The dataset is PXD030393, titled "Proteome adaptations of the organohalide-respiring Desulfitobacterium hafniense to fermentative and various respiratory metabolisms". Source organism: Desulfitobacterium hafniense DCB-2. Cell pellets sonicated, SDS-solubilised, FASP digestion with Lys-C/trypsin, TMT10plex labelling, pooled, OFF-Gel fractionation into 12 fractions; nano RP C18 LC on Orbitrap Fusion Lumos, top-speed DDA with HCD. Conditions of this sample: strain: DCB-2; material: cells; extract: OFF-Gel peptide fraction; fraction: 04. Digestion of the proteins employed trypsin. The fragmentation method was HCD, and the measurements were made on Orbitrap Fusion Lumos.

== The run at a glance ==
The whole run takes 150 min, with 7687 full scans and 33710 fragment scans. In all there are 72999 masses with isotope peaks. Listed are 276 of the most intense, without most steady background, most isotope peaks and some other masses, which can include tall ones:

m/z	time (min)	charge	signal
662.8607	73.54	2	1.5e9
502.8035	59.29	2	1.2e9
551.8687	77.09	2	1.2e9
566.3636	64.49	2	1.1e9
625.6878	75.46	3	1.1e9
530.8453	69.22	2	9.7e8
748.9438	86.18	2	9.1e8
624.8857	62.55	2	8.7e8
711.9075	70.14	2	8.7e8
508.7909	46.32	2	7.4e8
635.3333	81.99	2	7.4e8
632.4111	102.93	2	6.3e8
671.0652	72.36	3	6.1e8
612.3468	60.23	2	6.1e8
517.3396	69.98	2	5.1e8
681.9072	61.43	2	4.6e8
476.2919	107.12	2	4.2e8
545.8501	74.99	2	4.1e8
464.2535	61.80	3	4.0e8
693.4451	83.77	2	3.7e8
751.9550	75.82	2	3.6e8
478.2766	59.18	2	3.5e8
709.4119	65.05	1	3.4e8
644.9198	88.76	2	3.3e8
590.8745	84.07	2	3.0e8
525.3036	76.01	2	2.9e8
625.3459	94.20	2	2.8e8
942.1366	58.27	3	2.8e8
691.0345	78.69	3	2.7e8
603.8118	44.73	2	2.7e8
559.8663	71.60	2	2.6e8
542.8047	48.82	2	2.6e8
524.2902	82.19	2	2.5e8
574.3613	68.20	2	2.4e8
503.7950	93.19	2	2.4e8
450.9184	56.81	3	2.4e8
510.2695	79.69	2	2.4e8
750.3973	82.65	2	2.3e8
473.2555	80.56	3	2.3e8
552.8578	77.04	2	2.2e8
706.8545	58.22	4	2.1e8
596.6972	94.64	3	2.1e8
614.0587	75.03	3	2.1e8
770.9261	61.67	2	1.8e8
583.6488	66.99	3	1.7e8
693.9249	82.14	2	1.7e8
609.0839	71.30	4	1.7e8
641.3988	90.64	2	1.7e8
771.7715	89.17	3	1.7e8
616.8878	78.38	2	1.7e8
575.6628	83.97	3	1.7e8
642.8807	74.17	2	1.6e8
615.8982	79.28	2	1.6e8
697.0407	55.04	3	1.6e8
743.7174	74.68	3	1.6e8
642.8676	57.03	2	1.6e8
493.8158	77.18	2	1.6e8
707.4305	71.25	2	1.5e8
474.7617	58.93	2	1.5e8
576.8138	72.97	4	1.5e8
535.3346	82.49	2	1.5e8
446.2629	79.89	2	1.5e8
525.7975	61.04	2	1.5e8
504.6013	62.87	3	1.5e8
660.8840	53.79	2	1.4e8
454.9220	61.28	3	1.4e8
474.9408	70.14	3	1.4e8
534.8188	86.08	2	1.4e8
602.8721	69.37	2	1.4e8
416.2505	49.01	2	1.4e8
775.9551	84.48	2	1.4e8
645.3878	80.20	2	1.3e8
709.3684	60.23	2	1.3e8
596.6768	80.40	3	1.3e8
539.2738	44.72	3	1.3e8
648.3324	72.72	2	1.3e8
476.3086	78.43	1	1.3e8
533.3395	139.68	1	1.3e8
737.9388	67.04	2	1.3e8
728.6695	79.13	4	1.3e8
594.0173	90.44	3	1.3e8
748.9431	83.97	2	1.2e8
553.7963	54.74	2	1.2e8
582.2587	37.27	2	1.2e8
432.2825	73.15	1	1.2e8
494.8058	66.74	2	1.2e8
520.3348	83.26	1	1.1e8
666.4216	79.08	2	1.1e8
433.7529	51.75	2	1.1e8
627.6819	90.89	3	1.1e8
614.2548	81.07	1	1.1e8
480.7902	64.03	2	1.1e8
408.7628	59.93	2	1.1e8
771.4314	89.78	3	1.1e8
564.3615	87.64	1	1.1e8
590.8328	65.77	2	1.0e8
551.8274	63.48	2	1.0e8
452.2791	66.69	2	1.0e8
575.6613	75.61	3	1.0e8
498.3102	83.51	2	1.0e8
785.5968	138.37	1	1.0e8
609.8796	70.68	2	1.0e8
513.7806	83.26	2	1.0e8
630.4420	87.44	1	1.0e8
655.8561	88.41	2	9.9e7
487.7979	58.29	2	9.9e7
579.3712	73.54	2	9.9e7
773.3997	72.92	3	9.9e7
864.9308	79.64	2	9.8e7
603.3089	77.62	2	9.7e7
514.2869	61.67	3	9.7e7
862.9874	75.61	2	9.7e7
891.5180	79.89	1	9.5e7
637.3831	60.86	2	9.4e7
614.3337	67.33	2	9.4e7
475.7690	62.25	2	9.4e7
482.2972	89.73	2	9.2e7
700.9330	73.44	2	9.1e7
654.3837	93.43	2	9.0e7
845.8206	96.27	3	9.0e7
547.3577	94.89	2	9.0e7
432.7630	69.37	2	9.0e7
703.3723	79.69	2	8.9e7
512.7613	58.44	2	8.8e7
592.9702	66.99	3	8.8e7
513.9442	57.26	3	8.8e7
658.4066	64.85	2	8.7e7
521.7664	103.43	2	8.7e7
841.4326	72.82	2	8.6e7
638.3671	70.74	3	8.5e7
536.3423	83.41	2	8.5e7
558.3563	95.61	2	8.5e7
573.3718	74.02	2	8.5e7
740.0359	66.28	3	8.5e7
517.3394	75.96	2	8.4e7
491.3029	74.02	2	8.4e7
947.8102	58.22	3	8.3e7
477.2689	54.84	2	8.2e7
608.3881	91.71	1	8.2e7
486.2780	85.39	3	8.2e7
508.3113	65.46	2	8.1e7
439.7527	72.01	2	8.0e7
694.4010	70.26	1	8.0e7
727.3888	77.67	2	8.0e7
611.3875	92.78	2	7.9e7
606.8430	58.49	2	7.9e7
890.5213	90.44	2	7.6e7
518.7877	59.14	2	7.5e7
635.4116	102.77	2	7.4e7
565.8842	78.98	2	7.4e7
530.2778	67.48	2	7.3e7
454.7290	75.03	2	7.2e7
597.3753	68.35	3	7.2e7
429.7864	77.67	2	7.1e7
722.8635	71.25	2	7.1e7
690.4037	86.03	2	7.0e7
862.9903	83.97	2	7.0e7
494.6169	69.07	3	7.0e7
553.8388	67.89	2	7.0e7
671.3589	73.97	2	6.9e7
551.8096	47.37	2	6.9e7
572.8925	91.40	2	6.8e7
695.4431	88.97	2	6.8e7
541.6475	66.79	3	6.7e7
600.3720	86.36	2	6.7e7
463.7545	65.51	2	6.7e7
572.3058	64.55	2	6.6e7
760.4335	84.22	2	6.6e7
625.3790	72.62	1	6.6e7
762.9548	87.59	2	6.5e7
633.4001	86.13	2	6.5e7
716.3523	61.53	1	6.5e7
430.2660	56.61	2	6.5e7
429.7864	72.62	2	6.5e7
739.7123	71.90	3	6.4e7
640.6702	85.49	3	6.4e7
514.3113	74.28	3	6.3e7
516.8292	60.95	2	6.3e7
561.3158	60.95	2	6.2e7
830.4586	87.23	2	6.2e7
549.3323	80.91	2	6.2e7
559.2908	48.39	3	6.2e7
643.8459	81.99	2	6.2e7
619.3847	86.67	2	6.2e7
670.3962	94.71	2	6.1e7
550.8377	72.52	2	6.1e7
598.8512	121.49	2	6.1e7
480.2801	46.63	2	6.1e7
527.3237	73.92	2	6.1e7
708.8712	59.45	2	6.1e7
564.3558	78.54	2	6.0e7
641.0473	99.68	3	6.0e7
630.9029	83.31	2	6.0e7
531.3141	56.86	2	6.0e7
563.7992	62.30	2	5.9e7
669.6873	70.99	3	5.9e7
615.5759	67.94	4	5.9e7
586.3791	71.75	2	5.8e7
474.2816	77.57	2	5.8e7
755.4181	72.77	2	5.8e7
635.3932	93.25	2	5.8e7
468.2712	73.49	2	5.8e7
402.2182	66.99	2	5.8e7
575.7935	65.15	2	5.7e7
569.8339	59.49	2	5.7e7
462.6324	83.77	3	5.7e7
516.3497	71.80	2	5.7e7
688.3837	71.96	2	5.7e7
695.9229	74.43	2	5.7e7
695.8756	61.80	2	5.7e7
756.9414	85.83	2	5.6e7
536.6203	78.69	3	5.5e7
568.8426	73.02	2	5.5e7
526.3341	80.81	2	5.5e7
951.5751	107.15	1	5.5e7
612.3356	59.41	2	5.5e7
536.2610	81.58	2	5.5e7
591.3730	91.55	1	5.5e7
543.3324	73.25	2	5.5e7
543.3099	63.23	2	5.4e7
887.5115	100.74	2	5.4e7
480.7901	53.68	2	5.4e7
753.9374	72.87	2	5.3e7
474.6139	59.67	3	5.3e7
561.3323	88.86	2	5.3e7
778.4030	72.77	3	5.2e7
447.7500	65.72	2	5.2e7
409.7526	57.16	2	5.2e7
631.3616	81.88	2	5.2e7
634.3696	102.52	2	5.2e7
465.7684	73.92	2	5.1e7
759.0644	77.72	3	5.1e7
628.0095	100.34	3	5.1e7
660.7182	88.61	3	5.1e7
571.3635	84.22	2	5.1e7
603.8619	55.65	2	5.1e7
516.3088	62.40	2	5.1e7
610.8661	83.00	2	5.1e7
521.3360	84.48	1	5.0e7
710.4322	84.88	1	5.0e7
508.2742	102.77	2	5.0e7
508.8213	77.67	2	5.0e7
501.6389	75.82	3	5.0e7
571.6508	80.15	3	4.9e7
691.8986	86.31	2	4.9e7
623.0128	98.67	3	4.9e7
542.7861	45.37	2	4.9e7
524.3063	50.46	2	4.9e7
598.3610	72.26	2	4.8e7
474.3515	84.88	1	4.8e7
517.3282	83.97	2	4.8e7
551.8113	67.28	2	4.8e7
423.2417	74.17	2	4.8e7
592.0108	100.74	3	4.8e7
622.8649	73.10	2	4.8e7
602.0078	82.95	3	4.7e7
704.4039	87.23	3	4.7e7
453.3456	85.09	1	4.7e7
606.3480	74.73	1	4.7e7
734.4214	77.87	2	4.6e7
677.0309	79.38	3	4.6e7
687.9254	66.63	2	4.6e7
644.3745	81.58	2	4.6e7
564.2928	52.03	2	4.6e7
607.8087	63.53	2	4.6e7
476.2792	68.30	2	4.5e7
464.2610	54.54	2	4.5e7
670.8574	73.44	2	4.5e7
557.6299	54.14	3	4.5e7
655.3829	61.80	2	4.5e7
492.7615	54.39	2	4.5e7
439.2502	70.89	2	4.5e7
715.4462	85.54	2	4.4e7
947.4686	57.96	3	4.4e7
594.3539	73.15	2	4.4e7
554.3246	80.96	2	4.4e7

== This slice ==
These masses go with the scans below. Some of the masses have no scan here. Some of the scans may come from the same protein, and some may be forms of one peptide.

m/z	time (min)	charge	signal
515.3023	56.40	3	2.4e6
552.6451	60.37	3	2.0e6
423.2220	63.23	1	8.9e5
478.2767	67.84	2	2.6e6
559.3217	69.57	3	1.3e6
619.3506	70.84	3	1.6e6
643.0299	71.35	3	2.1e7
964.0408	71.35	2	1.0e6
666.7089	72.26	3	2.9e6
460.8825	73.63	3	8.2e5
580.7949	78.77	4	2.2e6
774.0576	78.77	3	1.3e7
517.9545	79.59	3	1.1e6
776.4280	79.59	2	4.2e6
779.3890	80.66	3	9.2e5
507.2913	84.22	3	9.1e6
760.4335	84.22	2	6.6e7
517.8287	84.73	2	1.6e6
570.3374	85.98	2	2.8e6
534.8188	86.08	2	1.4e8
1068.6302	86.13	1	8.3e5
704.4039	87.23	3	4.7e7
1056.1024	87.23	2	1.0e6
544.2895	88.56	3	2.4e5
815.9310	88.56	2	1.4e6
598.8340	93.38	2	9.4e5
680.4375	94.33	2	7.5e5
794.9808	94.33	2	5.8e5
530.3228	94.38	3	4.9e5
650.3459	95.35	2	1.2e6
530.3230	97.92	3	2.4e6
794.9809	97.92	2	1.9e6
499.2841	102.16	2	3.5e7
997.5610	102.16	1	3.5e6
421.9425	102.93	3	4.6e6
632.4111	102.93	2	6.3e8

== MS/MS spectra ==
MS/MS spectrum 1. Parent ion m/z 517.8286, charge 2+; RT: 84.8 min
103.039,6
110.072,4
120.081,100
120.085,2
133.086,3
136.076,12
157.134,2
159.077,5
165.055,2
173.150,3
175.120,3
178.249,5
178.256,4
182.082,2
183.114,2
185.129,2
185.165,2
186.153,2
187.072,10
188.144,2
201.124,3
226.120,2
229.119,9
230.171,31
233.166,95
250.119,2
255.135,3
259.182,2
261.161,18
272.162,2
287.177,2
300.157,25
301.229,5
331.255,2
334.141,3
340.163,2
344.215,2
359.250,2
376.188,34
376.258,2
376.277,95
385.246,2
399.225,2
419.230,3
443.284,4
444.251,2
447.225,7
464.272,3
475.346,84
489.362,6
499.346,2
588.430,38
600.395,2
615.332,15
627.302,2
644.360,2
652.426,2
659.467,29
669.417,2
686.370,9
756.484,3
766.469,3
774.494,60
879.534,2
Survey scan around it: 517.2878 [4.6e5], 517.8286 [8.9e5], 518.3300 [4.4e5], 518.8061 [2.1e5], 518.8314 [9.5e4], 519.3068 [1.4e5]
Rank 1: FIDALVK(tmt) (95%)
Peaks accounted for:
376.277	y1
475.346	y2
588.430	y3
659.467	y4
774.494	y5
261.161	b2
376.188	b3
447.225	b4
359.250	y1-17
756.484	y5-18
233.166	a2
419.230	a4
157.134	AL-28 internal
159.077	DA-28 internal
185.129	AL internal
187.072	DA internal
201.124	ID-28 internal
229.119	ID internal
300.157	IDA internal
399.225	DALV internal
120.081	imm. F
230.171	cleaved tag

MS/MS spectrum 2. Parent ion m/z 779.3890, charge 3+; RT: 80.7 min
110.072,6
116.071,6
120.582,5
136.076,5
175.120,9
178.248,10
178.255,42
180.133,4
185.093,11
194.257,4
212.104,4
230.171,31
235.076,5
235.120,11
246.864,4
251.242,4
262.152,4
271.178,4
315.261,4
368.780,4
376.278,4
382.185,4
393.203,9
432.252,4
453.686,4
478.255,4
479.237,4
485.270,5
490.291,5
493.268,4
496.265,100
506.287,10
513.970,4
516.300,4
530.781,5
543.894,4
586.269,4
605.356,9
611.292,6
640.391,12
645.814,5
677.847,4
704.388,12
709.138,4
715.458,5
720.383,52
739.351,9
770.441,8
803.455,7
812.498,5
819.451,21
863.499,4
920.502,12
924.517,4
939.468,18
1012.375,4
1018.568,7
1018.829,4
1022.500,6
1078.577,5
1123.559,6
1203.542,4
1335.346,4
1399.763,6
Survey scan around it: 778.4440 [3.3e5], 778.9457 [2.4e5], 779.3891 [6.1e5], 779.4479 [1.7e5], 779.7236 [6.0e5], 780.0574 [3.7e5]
Rank 1: (tmt)-M(diox)LVDVTTGATM(ox)SLQDPHSR (90%)
Peaks accounted for:
175.120	y1
262.152	y2
496.265	y4
611.292	y5
739.351	y6
939.468	y8
393.203	b1
506.287	b2
605.356	b3
720.383	b4
819.451	b5
920.502	b6
1078.577	b8
382.185	y3-17
478.255	y4-18
479.237	y4-17
1022.500	y9-64
1123.559	y10-64
235.076	M(ox)S internal
235.120	PH internal
110.072	imm. H
230.171	cleaved tag

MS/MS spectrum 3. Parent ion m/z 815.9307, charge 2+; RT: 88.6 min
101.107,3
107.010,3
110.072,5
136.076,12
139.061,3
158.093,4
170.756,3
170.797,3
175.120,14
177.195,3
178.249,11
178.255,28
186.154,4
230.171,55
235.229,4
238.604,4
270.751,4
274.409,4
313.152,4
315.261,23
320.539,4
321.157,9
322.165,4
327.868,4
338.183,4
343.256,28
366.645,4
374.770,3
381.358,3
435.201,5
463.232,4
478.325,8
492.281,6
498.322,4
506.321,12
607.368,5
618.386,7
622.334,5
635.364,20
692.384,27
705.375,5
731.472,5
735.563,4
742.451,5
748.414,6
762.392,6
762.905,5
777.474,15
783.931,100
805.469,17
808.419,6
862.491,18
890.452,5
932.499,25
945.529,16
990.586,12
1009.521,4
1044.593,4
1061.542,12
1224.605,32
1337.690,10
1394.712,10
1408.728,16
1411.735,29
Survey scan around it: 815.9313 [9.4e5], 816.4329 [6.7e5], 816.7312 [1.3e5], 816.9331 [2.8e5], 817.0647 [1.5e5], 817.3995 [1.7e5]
Rank 1: (tmt)-LYQ(deam)GIGM(ox)VANYR (99%)
Peaks accounted for:
175.120	y1
338.183	y2
622.334	y5
343.256	b1
506.321	b2
635.364	b3
692.384	b4
805.469	b5
862.491	b6
1009.521	b7
158.093	y1-17
321.157	y2-17
435.201	y3-17
705.375	y6-64
762.392	y7-64
932.499	y9-64
1061.542	y10-64
1224.605	y11-64
945.529	b7-64
1044.593	b8-64
315.261	a1
478.325	a2
607.368	a3
777.474	a5
783.931	p-64^2
136.076	imm. Y
230.171	cleaved tag

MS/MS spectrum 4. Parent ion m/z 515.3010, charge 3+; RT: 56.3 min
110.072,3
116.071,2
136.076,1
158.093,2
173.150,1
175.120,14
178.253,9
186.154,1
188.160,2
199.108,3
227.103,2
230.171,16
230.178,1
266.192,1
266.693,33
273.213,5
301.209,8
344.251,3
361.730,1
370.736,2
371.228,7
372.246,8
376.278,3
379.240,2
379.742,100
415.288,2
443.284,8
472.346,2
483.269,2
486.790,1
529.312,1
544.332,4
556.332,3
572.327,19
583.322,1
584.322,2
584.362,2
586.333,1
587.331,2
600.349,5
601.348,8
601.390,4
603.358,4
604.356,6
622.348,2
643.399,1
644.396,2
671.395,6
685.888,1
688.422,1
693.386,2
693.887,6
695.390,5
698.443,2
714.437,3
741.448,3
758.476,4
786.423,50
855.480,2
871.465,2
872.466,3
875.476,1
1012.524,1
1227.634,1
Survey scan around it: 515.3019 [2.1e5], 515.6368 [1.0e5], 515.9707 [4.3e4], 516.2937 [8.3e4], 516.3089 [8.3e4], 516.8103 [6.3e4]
Rank 1: (tmt)-AAAEVDPEK(tmt)R (99%)
Peaks accounted for:
175.120	y1
266.693	y2^2
758.476	y4
379.742	y4^2
486.790	y6^2
622.348	y9^2
301.209	b1
372.246	b2
443.284	b3
572.327	b4
671.395	b5
786.423	b6
1012.524	b8
158.093	y1-17
644.396	y3-17
741.448	y4-17
370.736	y4-18^2
371.228	y4-17^2
273.213	a1
344.251	a2
415.288	a3
544.332	a4
643.399	a5
199.108	PE-28 internal
227.103	PE internal
584.362	PEK(tmt) internal
230.171	cleaved tag

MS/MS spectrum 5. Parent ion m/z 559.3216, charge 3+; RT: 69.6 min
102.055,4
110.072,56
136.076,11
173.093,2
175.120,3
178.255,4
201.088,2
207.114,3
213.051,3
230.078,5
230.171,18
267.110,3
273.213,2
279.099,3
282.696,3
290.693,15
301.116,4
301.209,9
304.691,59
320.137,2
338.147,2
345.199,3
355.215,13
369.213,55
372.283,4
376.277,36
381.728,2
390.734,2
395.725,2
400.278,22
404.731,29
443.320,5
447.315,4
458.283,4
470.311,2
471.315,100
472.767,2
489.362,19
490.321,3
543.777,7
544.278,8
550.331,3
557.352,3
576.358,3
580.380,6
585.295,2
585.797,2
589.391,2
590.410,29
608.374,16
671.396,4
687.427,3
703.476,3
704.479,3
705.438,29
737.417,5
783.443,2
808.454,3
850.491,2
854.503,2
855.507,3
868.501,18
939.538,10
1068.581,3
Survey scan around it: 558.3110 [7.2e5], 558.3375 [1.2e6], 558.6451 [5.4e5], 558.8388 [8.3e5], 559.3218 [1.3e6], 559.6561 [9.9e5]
Rank 1: (tmt)-AVAHEAYDTLK(tmt) (99%)
Peaks accounted for:
376.277	y1
489.362	y2
590.410	y3
705.438	y4
868.501	y5
939.538	y6
1068.581	y7
301.209	b1
400.278	b2
471.315	b3
608.374	b4
304.691	b4^2
737.417	b5
369.213	b5^2
808.454	b6
404.731	b6^2
543.777	b8^2
687.427	y4-18
850.491	y5-18
395.725	b6-18^2
585.295	b9-18^2
273.213	a1
372.283	a2
443.320	a3
580.380	a4
173.093	EA-28 internal
201.088	EA internal
267.110	HE internal
279.099	YD internal
320.137	AHE-18 internal
338.147	AHE internal
102.055	imm. E
110.072	imm. H
136.076	imm. Y
230.171	cleaved tag
544.278	b8^2 13C
585.797	b9-18^2 13C

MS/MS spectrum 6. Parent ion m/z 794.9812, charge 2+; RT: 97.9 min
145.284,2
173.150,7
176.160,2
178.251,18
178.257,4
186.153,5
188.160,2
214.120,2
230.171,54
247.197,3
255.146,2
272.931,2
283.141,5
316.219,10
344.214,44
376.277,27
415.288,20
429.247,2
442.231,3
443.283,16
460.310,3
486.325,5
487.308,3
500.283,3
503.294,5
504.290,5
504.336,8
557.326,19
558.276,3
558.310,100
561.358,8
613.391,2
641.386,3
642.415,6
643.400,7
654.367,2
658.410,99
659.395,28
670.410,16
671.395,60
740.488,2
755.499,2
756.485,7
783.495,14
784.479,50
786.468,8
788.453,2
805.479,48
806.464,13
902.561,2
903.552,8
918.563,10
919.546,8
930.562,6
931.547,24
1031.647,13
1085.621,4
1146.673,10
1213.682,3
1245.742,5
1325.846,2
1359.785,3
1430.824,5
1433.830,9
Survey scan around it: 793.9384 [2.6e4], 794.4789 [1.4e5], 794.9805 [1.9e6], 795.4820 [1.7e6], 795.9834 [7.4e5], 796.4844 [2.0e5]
Rank 1: (tmt)-NVN(deam)LIFPGQK(tmt) (99%)
Peaks accounted for:
376.277	y1
504.336	y2
561.358	y3
658.410	y4
805.479	y5
918.563	y6
1031.647	y7
1146.673	y8
1245.742	y9
344.214	b1
443.283	b2
558.310	b3
671.395	b4
784.479	b5
931.547	b6
1085.621	b8
1213.682	b9
486.325	y2-18
487.308	y2-17
641.386	y4-17
788.453	y5-17
654.367	b4-17
316.219	a1
415.288	a2
643.400	a4
756.485	a5
903.552	a6
786.468	p-17^2
283.141	PGQ internal
230.171	cleaved tag

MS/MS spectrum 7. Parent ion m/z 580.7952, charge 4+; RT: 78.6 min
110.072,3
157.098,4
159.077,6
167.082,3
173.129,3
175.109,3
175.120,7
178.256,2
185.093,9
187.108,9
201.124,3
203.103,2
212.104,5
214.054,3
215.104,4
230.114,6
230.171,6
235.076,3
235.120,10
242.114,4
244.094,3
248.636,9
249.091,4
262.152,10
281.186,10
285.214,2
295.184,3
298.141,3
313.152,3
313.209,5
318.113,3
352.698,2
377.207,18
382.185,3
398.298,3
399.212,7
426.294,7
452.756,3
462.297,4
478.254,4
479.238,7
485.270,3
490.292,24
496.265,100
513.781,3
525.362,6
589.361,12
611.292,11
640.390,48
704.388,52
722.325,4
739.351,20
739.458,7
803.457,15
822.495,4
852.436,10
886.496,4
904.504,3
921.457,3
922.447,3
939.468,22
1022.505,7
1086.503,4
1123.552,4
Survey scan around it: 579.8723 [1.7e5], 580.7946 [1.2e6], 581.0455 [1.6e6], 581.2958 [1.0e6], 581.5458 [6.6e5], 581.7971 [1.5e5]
Relative to scan 2, the neutral mass is about 15.99 Da lighter. The peaks in common include scan 2's y1, y2, y4, y5, y6 and y8. Moved by the same mass: that scan's b1 to 377.207, b2 to 490.292, b3 to 589.361, b4 to 704.388, b5 to 803.457.
Rank 1: (tmt)-M(ox)LVDVTTGATM(ox)SLQDPHSR (99%)
Peaks accounted for:
175.120	y1
262.152	y2
399.212	y3
496.265	y4
248.636	y4^2
611.292	y5
739.351	y6
852.436	y7
939.468	y8
1086.503	y9
377.207	b1
490.292	b2
589.361	b3
704.388	b4
803.457	b5
904.504	b6
382.185	y3-17
478.254	y4-18
479.238	y4-17
722.325	y6-17
921.457	y8-18
922.447	y8-17
1022.505	y9-64
1123.552	y10-64
426.294	b2-64
525.362	b3-64
640.390	b4-64
739.458	b5-64
886.496	b6-18
462.297	a2
159.077	TG internal
173.129	VT-28 internal
175.109	TT-28 internal
185.093	TT-18 internal
187.108	VD-28 internal
201.124	VT internal
203.103	TT internal
212.104	TGA-18 internal
215.104	VD internal
230.114	TGA internal
235.076	M(ox)S internal
235.120	PH internal
244.094	QD internal
249.091	TM(ox) internal
110.072	imm. H
230.171	cleaved tag

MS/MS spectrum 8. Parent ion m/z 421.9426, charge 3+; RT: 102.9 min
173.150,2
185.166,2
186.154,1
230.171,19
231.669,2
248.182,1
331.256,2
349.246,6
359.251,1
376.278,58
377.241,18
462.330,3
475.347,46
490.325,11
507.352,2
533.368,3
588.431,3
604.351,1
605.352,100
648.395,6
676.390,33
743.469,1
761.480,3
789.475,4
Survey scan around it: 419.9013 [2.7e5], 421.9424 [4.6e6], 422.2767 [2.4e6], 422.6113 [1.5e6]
Against scan 1, this peptide measures about 229.16 Da heavier. Shared peaks include that scan's y1, y2 and y3. Moved by the same mass: that scan's b2 to 490.325, b3 to 605.352, b4 to 676.390.
Rank 1: (tmt)-FIDALVK(tmt) (99%)
Peaks accounted for:
376.278	y1
475.347	y2
588.431	y3
377.241	b1
490.325	b2
605.352	b3
676.390	b4
789.475	b5
359.251	y1-17
349.246	a1
462.330	a2
648.395	a4
761.480	a5
230.171	cleaved tag

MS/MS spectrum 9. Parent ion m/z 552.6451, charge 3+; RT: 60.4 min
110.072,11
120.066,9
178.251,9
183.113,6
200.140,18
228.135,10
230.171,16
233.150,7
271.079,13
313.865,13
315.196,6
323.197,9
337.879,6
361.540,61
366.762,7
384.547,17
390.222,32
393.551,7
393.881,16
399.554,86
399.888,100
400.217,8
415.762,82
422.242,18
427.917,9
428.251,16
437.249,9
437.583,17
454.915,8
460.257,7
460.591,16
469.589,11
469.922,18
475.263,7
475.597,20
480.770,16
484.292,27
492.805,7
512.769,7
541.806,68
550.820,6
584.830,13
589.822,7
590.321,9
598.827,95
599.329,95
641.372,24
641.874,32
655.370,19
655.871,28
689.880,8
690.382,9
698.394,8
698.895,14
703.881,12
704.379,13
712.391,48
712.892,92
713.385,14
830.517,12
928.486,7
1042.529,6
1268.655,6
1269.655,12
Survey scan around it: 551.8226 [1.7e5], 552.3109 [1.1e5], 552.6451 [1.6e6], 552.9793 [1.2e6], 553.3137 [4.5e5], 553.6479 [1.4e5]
Rank 1: (tmt)-QK(tmt)DHDNLNIT (99%)
Peaks accounted for:
120.066	y1
233.150	y2
830.517	b3
415.762	b3^2
484.292	b4^2
541.806	b5^2
598.827	b6^2
655.370	b7^2
712.391	b8^2
589.822	b6-18^2
703.881	b8-17^2
110.072	imm. H
230.171	cleaved tag
590.321	b6-18^2 13C
599.329	b6^2 13C
655.871	b7^2 13C
704.379	b8-17^2 13C

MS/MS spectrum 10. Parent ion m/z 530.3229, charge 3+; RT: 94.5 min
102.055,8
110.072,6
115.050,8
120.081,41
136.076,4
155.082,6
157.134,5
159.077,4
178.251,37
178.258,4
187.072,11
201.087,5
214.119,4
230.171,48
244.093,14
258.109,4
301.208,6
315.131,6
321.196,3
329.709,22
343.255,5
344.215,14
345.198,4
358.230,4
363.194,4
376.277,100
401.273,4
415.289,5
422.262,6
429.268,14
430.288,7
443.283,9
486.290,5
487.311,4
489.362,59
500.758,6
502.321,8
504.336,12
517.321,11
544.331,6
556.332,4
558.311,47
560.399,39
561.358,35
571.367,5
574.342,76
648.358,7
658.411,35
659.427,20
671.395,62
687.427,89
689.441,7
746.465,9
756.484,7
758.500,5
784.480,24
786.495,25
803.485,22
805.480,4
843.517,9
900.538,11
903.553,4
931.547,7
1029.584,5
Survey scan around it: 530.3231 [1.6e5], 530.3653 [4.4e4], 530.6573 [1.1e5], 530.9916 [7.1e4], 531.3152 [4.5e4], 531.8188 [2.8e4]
The same neutral mass as scan 6, at another charge, but 3 min earlier. Shared peaks include that scan's b4, b5, b6, y1, y2, y3, y4 and y5.
Rank 1: (tmt)-NVN(deam)LIFPGQK(tmt) (98%)
Peaks accounted for:
376.277	y1
504.336	y2
561.358	y3
658.411	y4
329.709	y4^2
805.480	y5
344.215	b1
443.283	b2
558.311	b3
671.395	b4
784.480	b5
931.547	b6
487.311	y2-17
544.331	y3-17
321.196	y4-17^2
415.289	a2
756.484	a5
903.553	a6
120.081	imm. F
230.171	cleaved tag

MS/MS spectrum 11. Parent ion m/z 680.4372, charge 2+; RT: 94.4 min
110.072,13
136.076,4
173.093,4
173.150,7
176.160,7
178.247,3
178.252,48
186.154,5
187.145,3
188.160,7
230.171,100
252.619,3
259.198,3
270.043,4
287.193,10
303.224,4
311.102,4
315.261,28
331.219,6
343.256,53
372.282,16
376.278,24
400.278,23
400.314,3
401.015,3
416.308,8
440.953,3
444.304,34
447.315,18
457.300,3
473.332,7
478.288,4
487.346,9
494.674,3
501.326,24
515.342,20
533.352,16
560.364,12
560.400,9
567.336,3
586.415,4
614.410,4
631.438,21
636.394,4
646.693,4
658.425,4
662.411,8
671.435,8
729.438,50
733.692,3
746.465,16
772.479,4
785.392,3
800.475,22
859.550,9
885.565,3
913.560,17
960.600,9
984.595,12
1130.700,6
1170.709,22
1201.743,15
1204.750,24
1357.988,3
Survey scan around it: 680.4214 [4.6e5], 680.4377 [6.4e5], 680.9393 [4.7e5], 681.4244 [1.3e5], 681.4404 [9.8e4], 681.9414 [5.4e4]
Rank 1: (tmt)-GLTIDALAK(tmt) (99%)
Peaks accounted for:
376.278	y1
447.315	y2
560.400	y3
631.438	y4
746.465	y5
859.550	y6
960.600	y7
287.193	b1
400.278	b2
501.326	b3
614.410	b4
729.438	b5
800.475	b6
913.560	b7
984.595	b8
259.198	a1
372.282	a2
473.332	a3
586.415	a4
772.479	a6
885.565	a7
671.435	p-18^2
230.171	cleaved tag

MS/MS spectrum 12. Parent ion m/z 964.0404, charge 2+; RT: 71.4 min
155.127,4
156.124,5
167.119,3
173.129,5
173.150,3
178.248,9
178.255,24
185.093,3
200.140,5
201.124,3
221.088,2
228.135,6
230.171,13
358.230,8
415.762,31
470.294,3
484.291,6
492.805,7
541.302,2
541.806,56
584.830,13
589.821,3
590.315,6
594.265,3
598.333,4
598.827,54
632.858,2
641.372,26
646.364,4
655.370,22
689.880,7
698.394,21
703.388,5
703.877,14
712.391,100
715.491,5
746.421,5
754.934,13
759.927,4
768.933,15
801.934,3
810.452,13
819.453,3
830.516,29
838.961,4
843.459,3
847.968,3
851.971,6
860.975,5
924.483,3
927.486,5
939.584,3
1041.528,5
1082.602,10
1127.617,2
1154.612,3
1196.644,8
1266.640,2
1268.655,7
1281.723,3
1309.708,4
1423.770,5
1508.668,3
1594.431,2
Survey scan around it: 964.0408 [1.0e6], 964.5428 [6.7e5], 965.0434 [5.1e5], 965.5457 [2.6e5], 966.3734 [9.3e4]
Compared with scan 9, this peptide measures about 271.15 Da heavier. The peaks in common include scan 9's b3, b6^2, b7^2 and b8^2.
Rank 1: (tmt)-QK(tmt)DHDNLNITTVA (99%)
Peaks accounted for:
358.230	b1
715.491	b2
830.516	b3
1082.602	b5
1196.644	b6
598.827	b6^2
655.370	b7^2
1423.770	b8
712.391	b8^2
768.933	b9^2
819.453	b10^2
589.821	b6-18^2
590.315	b6-17^2
646.364	b7-18^2
703.388	b8-18^2
703.877	b8-17^2
759.927	b9-18^2
810.452	b10-18^2
860.975	b11-18^2
173.129	TV-28 internal
200.140	NL-28 internal
201.124	TV internal
228.135	NL internal
230.171	cleaved tag

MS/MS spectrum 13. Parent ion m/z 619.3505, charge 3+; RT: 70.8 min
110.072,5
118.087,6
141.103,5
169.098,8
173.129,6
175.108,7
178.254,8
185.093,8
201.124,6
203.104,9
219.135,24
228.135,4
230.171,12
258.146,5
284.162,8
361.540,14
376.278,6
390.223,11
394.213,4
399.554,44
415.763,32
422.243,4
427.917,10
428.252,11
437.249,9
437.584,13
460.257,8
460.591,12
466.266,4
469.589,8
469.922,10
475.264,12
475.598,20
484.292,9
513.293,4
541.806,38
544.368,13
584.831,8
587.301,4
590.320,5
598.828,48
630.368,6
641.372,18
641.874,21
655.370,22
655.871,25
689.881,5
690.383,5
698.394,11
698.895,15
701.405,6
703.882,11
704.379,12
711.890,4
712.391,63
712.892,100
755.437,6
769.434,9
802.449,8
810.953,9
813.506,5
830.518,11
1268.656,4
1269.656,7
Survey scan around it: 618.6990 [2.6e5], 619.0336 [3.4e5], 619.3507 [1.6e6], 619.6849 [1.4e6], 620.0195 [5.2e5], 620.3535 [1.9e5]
Compared with scan 12, the neutral mass is about 71.04 Da lighter. Recurring here: scan 12's b3, b6^2, b7^2 and b8^2.
Rank 1: (tmt)-QK(tmt)DHDNLNITTV (99%)
Peaks accounted for:
118.087	y1
219.135	y2
830.518	b3
415.763	b3^2
484.292	b4^2
541.806	b5^2
598.828	b6^2
655.370	b7^2
712.391	b8^2
201.124	y2-18
590.320	b6-17^2
703.882	b8-17^2
810.953	b10-17^2
110.072	imm. H
230.171	cleaved tag
655.871	b7^2 13C
704.379	b8-17^2 13C
712.892	b8^2 13C

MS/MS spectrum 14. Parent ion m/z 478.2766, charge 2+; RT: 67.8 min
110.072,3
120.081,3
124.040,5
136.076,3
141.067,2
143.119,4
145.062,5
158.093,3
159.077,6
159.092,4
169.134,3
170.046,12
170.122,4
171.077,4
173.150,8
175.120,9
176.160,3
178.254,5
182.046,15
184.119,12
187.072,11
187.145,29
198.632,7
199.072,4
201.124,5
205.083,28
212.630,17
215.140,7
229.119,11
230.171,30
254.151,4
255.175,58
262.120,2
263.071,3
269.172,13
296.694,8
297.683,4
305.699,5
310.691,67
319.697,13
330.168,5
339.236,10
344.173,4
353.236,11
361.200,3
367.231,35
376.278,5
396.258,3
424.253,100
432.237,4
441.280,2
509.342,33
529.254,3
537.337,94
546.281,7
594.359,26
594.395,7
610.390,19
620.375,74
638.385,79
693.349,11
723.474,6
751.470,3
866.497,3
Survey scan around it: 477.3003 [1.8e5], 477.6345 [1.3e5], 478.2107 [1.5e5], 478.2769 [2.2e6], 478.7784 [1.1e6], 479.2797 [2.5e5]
Rank 1: (tmt)-HGLTIDA (95%)
Peaks accounted for:
205.083	y2
367.231	b1
424.253	b2
537.337	b3
638.385	b4
319.697	b4^2
751.470	b5
866.497	b6
187.072	y2-18
620.375	b4-18
310.691	b4-18^2
339.236	a1
396.258	a2
509.342	a3
610.390	a4
723.474	a5
187.145	LT-28 internal
201.124	ID-28 internal
215.140	LT internal
229.119	ID internal
330.168	TID internal
110.072	imm. H
230.171	cleaved tag

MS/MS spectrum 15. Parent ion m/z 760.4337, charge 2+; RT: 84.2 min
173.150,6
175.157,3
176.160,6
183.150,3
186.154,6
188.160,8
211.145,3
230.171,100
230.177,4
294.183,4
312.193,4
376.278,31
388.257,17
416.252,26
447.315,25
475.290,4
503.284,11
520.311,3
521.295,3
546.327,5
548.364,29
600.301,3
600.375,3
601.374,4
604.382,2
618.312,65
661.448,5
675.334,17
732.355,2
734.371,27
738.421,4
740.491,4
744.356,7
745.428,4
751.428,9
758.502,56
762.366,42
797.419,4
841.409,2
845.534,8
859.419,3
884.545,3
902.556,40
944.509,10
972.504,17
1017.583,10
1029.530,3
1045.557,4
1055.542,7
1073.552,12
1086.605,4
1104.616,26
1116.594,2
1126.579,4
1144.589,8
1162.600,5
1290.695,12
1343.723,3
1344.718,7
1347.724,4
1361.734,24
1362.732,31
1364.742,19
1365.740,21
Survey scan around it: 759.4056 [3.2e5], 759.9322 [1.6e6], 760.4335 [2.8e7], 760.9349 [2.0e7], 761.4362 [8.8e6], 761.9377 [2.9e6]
Rank 1: (tmt)-WSDGSPLTAK(tmt) (99%)
Peaks accounted for:
376.278	y1
447.315	y2
548.364	y3
661.448	y4
758.502	y5
845.534	y6
902.556	y7
1017.583	y8
1104.616	y9
416.252	b1
503.284	b2
618.312	b3
675.334	b4
762.366	b5
859.419	b6
972.504	b7
1073.552	b8
1144.589	b9
740.491	y5-18
884.545	y7-18
1086.605	y9-18
600.301	b3-18
744.356	b5-18
841.409	b6-18
1055.542	b8-18
1126.579	b9-18
388.257	a1
475.290	a2
734.371	a5
944.509	a7
1045.557	a8
1116.594	a9
751.428	p-18^2
183.150	PL-28 internal
211.145	PL internal
294.183	PLT-18 internal
312.193	PLT internal
230.171	cleaved tag

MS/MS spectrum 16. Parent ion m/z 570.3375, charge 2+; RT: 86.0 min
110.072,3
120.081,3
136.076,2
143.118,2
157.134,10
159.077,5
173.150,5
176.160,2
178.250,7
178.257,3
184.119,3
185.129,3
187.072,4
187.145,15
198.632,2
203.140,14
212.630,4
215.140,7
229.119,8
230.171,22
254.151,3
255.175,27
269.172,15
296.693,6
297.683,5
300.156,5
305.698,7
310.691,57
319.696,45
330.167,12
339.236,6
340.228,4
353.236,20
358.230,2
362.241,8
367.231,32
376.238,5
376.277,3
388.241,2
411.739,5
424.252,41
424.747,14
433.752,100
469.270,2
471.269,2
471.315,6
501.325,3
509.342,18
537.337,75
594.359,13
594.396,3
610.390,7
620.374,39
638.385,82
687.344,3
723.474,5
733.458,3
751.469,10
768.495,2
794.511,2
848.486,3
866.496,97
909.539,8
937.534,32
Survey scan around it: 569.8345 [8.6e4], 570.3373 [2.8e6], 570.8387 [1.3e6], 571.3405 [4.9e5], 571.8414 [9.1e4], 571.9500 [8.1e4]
Relative to scan 14, the neutral mass is about 184.12 Da heavier. The peaks in common include that scan's b1, b2, b3, b4, b4^2, b5 and b6.
Rank 1: (tmt)-HGLTIDALA (99%)
Peaks accounted for:
203.140	y2
367.231	b1
424.252	b2
537.337	b3
638.385	b4
319.696	b4^2
751.469	b5
376.238	b5^2
866.496	b6
433.752	b6^2
937.534	b7
469.270	b7^2
185.129	y2-18
620.374	b4-18
310.691	b4-18^2
733.458	b5-18
848.486	b6-18
424.747	b6-18^2
339.236	a1
509.342	a3
610.390	a4
723.474	a5
909.539	a7
159.077	DA-28 internal
187.072	DA internal
187.145	LT-28 internal
215.140	LT internal
229.119	ID internal
300.156	IDA internal
330.167	TID internal
110.072	imm. H
230.171	cleaved tag

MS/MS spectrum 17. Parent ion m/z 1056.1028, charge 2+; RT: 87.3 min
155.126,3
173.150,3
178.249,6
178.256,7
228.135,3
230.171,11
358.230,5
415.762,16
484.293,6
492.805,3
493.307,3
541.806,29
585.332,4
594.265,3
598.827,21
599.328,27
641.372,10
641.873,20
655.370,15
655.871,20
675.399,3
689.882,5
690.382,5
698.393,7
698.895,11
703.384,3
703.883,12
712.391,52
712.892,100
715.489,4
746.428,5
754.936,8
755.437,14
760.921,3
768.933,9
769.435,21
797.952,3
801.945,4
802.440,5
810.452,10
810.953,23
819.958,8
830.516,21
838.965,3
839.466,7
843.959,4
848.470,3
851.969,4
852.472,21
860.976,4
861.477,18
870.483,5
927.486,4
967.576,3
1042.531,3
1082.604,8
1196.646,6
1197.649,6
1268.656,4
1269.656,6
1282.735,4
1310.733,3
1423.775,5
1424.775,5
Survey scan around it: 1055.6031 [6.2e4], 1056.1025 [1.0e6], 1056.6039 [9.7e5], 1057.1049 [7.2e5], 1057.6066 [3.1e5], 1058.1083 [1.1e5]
Compared with scan 12, the neutral mass is about 184.12 Da heavier. Shared peaks include that scan's b2, b3, b5, b6, b7^2, b8, b8^2 and b9^2.
Rank 1: (tmt)-QK(tmt)DHDNLNITTVAAL (99%)
Peaks accounted for:
358.230	b1
715.489	b2
830.516	b3
967.576	b4
1082.604	b5
1196.646	b6
655.370	b7^2
1423.775	b8
712.391	b8^2
768.933	b9^2
703.384	b8-18^2
703.883	b8-17^2
810.452	b10-18^2
860.976	b11-18^2
230.171	cleaved tag
655.871	b7^2 13C
1197.649	b6 13C
1424.775	b8 13C

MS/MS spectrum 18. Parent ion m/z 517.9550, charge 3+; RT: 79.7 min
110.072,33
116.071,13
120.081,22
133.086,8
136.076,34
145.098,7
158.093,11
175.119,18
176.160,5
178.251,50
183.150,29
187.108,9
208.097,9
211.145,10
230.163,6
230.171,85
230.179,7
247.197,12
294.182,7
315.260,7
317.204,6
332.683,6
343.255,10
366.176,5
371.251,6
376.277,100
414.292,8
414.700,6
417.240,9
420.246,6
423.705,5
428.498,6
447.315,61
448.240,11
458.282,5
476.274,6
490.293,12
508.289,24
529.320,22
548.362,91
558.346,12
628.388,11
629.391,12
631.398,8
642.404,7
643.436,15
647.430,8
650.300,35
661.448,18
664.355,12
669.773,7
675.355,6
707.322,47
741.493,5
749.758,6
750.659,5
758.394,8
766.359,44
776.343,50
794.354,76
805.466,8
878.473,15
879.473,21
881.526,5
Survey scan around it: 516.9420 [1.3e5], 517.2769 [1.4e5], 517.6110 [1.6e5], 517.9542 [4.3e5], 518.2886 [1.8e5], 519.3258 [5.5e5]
Compared with scan 15, this peptide measures about 31.99 Da heavier. Recurring here: that scan's y1, y2, y3 and y4. Moved by the same mass: that scan's b1 to 448.240, b3 to 650.300, b4 to 707.322, b5 to 794.354.
Rank 1: (tmt)-W(diox)SDGSPLTAK(tmt) (90%)
Peaks accounted for:
376.277	y1
447.315	y2
548.362	y3
661.448	y4
448.240	b1
650.300	b3
707.322	b4
794.354	b5
643.436	y4-18
776.343	b5-18
420.246	a1
766.359	a5
183.150	PL-28 internal
211.145	PL internal
230.171	cleaved tag

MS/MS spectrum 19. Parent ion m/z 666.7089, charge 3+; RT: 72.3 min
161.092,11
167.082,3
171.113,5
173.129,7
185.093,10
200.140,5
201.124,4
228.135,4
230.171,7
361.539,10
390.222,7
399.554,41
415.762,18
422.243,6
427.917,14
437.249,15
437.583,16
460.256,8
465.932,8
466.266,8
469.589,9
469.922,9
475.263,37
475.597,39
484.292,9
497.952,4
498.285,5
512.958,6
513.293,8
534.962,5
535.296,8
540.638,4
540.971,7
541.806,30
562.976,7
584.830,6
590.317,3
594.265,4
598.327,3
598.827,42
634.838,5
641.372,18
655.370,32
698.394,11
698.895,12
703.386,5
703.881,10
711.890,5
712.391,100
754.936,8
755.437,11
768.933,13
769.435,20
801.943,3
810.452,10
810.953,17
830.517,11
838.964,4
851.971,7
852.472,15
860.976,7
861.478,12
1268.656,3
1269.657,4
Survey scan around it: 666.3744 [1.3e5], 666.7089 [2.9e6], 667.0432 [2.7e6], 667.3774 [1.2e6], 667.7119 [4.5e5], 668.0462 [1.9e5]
Against scan 12, this peptide measures about 71.04 Da heavier. Shared peaks include scan 12's b3, b6^2, b7^2, b8^2 and b9^2.
Rank 1: (tmt)-QK(tmt)DHDNLNITTVAA (99%)
Peaks accounted for:
161.092	y2
830.517	b3
415.762	b3^2
484.292	b4^2
541.806	b5^2
598.827	b6^2
655.370	b7^2
712.391	b8^2
768.933	b9^2
590.317	b6-17^2
703.386	b8-18^2
703.881	b8-17^2
810.452	b10-18^2
860.976	b11-18^2
171.113	VA internal
173.129	TV-28 internal
200.140	NL-28 internal
201.124	TV internal
228.135	NL internal
230.171	cleaved tag
769.435	b9^2 13C
810.953	b10-18^2 13C
861.478	b11-18^2 13C

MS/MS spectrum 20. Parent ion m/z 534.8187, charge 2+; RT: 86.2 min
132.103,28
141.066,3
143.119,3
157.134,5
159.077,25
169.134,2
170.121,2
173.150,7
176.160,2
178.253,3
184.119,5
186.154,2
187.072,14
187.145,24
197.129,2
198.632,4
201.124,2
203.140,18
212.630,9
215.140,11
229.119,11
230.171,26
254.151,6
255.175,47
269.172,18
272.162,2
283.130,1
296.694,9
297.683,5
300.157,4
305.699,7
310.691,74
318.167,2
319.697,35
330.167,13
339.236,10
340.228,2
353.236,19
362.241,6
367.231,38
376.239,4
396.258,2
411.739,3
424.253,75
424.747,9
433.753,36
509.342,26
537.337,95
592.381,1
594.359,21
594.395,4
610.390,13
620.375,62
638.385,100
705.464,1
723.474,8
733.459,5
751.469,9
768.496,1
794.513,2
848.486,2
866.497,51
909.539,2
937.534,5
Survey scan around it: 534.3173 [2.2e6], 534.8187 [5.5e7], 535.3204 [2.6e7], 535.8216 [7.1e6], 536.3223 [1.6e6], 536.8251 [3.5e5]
Against scan 16, this peptide measures about 71.04 Da lighter. Recurring here: scan 16's b3, b4, b4^2, b5, b5^2, b6, b6^2 and b7. Shifted by that mass: that scan's y2 to 132.103 (y1 here).
Rank 1: (tmt)-HGLTIDAL (99%)
Peaks accounted for:
132.103	y1
203.140	y2
318.167	y3
367.231	b1
424.253	b2
537.337	b3
638.385	b4
319.697	b4^2
751.469	b5
376.239	b5^2
866.497	b6
433.753	b6^2
937.534	b7
300.157	y3-18
620.375	b4-18
310.691	b4-18^2
733.459	b5-18
848.486	b6-18
424.747	b6-18^2
339.236	a1
396.258	a2
509.342	a3
610.390	a4
723.474	a5
909.539	a7
159.077	DA-28 internal
187.072	DA internal
187.145	LT-28 internal
197.129	LT-18 internal
201.124	ID-28 internal
215.140	LT internal
229.119	ID internal
254.151	GLT-18 internal
272.162	GLT internal
330.167	TID internal
230.171	cleaved tag

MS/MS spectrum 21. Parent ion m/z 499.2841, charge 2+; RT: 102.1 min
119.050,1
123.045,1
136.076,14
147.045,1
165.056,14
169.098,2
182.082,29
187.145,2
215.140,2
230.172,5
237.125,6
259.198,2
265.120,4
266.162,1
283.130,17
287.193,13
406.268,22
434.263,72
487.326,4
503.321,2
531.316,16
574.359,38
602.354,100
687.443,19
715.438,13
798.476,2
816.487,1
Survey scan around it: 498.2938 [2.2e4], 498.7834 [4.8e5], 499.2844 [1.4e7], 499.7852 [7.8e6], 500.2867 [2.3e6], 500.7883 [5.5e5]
Rank 1: (tmt)-GFPAITY (99%)
Peaks accounted for:
182.082	y1
283.130	y2
287.193	b1
434.263	b2
531.316	b3
602.354	b4
715.438	b5
816.487	b6
265.120	y2-18
798.476	b6-18
259.198	a1
406.268	a2
503.321	a3
574.359	a4
687.443	a5
169.098	PA internal
187.145	IT-28 internal
215.140	IT internal
136.076	imm. Y
230.172	cleaved tag

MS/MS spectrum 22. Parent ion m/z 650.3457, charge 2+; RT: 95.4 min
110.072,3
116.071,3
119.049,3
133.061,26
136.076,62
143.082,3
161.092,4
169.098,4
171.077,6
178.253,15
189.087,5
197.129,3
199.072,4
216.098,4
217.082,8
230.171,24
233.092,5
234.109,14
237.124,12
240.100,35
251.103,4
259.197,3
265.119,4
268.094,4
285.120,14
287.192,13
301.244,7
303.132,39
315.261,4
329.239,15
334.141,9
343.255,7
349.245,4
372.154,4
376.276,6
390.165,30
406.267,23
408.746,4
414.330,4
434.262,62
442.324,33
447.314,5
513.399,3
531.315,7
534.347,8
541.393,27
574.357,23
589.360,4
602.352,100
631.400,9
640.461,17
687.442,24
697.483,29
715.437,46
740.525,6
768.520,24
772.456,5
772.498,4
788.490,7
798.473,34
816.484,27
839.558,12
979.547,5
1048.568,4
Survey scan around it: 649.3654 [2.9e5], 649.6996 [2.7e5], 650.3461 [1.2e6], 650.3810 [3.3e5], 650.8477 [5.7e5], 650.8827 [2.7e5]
Relative to scan 21, this peptide measures about 302.12 Da heavier. The peaks in common include that scan's b1, b2, b3, b4, b5 and b6.
Rank 1: (tmt)-GFPAITYSTN (99%)
Peaks accounted for:
133.061	y1
234.109	y2
287.192	b1
434.262	b2
531.315	b3
602.352	b4
715.437	b5
816.484	b6
979.547	b7
216.098	y2-18
217.082	y2-17
303.132	y3-18
798.473	b6-18
1048.568	b8-18
259.197	a1
406.267	a2
574.357	a4
687.442	a5
788.490	a6
161.092	ST-28 internal
169.098	PA internal
171.077	ST-18 internal
189.087	ST internal
233.092	YS-18 internal
237.124	TY-28 internal
251.103	YS internal
265.119	TY internal
136.076	imm. Y
230.171	cleaved tag

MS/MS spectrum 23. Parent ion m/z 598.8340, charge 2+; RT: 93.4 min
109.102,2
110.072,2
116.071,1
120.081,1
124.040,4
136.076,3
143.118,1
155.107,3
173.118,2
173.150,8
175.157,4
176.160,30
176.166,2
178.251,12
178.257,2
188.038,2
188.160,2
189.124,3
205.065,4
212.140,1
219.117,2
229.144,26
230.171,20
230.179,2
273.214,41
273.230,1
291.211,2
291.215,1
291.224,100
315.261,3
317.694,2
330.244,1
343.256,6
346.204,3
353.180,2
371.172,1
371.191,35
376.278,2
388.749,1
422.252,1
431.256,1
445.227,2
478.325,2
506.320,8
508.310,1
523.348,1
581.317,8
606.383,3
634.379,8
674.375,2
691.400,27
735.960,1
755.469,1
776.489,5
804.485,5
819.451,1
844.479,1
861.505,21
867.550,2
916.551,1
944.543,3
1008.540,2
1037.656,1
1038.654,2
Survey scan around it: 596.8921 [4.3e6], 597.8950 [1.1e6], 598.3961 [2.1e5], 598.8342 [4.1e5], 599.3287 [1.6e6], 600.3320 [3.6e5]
Rank 1: (tmt)-LYQGIGM(ox)VA (99%)
Peaks accounted for:
189.124	y2
343.256	b1
506.320	b2
634.379	b3
691.400	b4
804.485	b5
861.505	b6
1008.540	b7
674.375	b4-17
844.479	b6-17
944.543	b7-64
315.261	a1
478.325	a2
606.383	a3
776.489	a5
136.076	imm. Y
230.171	cleaved tag

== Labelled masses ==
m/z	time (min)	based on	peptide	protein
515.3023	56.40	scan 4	(tmt)-AAAEVDPEK(tmt)R	Extracellular solute-binding protein family 5 (B8FZX8)
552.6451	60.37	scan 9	(tmt)-QK(tmt)DHDNLNIT	Peptidoglycan-binding LysM (B8FSR2)
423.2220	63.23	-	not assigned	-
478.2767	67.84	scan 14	(tmt)-HGLTIDA	Peptidoglycan-binding LysM (B8FSR2)
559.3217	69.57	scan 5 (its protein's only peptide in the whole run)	(tmt)-AVAHEAYDTLK(tmt)	Fatty acid biosynthesis transcriptional regulator (B8FRS8) (rests on one peptide)
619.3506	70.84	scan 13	(tmt)-QK(tmt)DHDNLNITTV	Peptidoglycan-binding LysM (B8FSR2)
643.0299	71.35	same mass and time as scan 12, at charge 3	(tmt)-QK(tmt)DHDNLNITTVA	Peptidoglycan-binding LysM (B8FSR2)
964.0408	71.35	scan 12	(tmt)-QK(tmt)DHDNLNITTVA	Peptidoglycan-binding LysM (B8FSR2)
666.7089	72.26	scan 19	(tmt)-QK(tmt)DHDNLNITTVAA	Peptidoglycan-binding LysM (B8FSR2)
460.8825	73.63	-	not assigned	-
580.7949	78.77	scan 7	(tmt)-M(ox)LVDVTTGATM(ox)SLQDPHSR	Peptidoglycan-binding LysM (B8FSR2)
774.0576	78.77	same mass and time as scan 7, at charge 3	(tmt)-M(ox)LVDVTTGATM(ox)SLQDPHSR	Peptidoglycan-binding LysM (B8FSR2)
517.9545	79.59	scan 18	(tmt)-W(diox)SDGSPLTAK(tmt)	Extracellular solute-binding protein family 5 (B8FZX8)
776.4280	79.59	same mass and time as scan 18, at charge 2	(tmt)-W(diox)SDGSPLTAK(tmt)	Extracellular solute-binding protein family 5 (B8FZX8)
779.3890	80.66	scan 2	(tmt)-M(diox)LVDVTTGATM(ox)SLQDPHSR	Peptidoglycan-binding LysM (B8FSR2)
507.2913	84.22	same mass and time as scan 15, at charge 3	(tmt)-WSDGSPLTAK(tmt)	Extracellular solute-binding protein family 5 (B8FZX8)
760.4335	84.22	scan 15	(tmt)-WSDGSPLTAK(tmt)	Extracellular solute-binding protein family 5 (B8FZX8)
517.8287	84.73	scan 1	FIDALVK(tmt)	Peptidoglycan-binding LysM (B8FSR2)
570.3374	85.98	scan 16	(tmt)-HGLTIDALA	Peptidoglycan-binding LysM (B8FSR2)
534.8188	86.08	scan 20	(tmt)-HGLTIDAL	Peptidoglycan-binding LysM (B8FSR2)
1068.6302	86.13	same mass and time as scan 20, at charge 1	(tmt)-HGLTIDAL	Peptidoglycan-binding LysM (B8FSR2)
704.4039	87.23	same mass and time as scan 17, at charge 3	(tmt)-QK(tmt)DHDNLNITTVAAL	Peptidoglycan-binding LysM (B8FSR2)
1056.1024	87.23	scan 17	(tmt)-QK(tmt)DHDNLNITTVAAL	Peptidoglycan-binding LysM (B8FSR2)
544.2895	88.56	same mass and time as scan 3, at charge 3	(tmt)-LYQ(deam)GIGM(ox)VANYR	Peptidoglycan-binding LysM (B8FSR2)
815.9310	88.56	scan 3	(tmt)-LYQ(deam)GIGM(ox)VANYR	Peptidoglycan-binding LysM (B8FSR2)
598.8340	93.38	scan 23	(tmt)-LYQGIGM(ox)VA	Peptidoglycan-binding LysM (B8FSR2)
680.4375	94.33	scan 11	(tmt)-GLTIDALAK(tmt)	Peptidoglycan-binding LysM (B8FSR2)
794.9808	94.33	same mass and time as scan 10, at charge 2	(tmt)-NVN(deam)LIFPGQK(tmt)	Peptidoglycan-binding LysM (B8FSR2)
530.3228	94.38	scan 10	(tmt)-NVN(deam)LIFPGQK(tmt)	Peptidoglycan-binding LysM (B8FSR2)
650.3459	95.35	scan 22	(tmt)-GFPAITYSTN	Extracellular solute-binding protein family 5 (B8FZX8)
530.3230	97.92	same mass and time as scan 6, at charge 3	(tmt)-NVN(deam)LIFPGQK(tmt)	Peptidoglycan-binding LysM (B8FSR2)
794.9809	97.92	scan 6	(tmt)-NVN(deam)LIFPGQK(tmt)	Peptidoglycan-binding LysM (B8FSR2)
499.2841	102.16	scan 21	(tmt)-GFPAITY	Extracellular solute-binding protein family 5 (B8FZX8)
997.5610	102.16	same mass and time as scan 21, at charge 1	(tmt)-GFPAITY	Extracellular solute-binding protein family 5 (B8FZX8)
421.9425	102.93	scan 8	(tmt)-FIDALVK(tmt)	Peptidoglycan-binding LysM (B8FSR2)
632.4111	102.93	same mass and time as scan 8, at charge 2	(tmt)-FIDALVK(tmt)	Peptidoglycan-binding LysM (B8FSR2)

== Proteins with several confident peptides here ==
- Scans 1, 2, 3, 6, 7, 8, 9, 10, 11, 12, 13, 14, 16, 17, 19, 20 and 23: 14 peptides of Peptidoglycan-binding LysM (Dhaf_2242, B8FSR2). These scans cover residues 85-94, 101-110, 141-152, 158-172 and 300-325 of its 334 residues.
- Scans 4, 15, 18, 21 and 22: 4 peptides of Extracellular solute-binding protein family 5 (Dhaf_3016, B8FZX8). These scans cover residues 108-117, 388-397 and 483-492 of its 545 residues.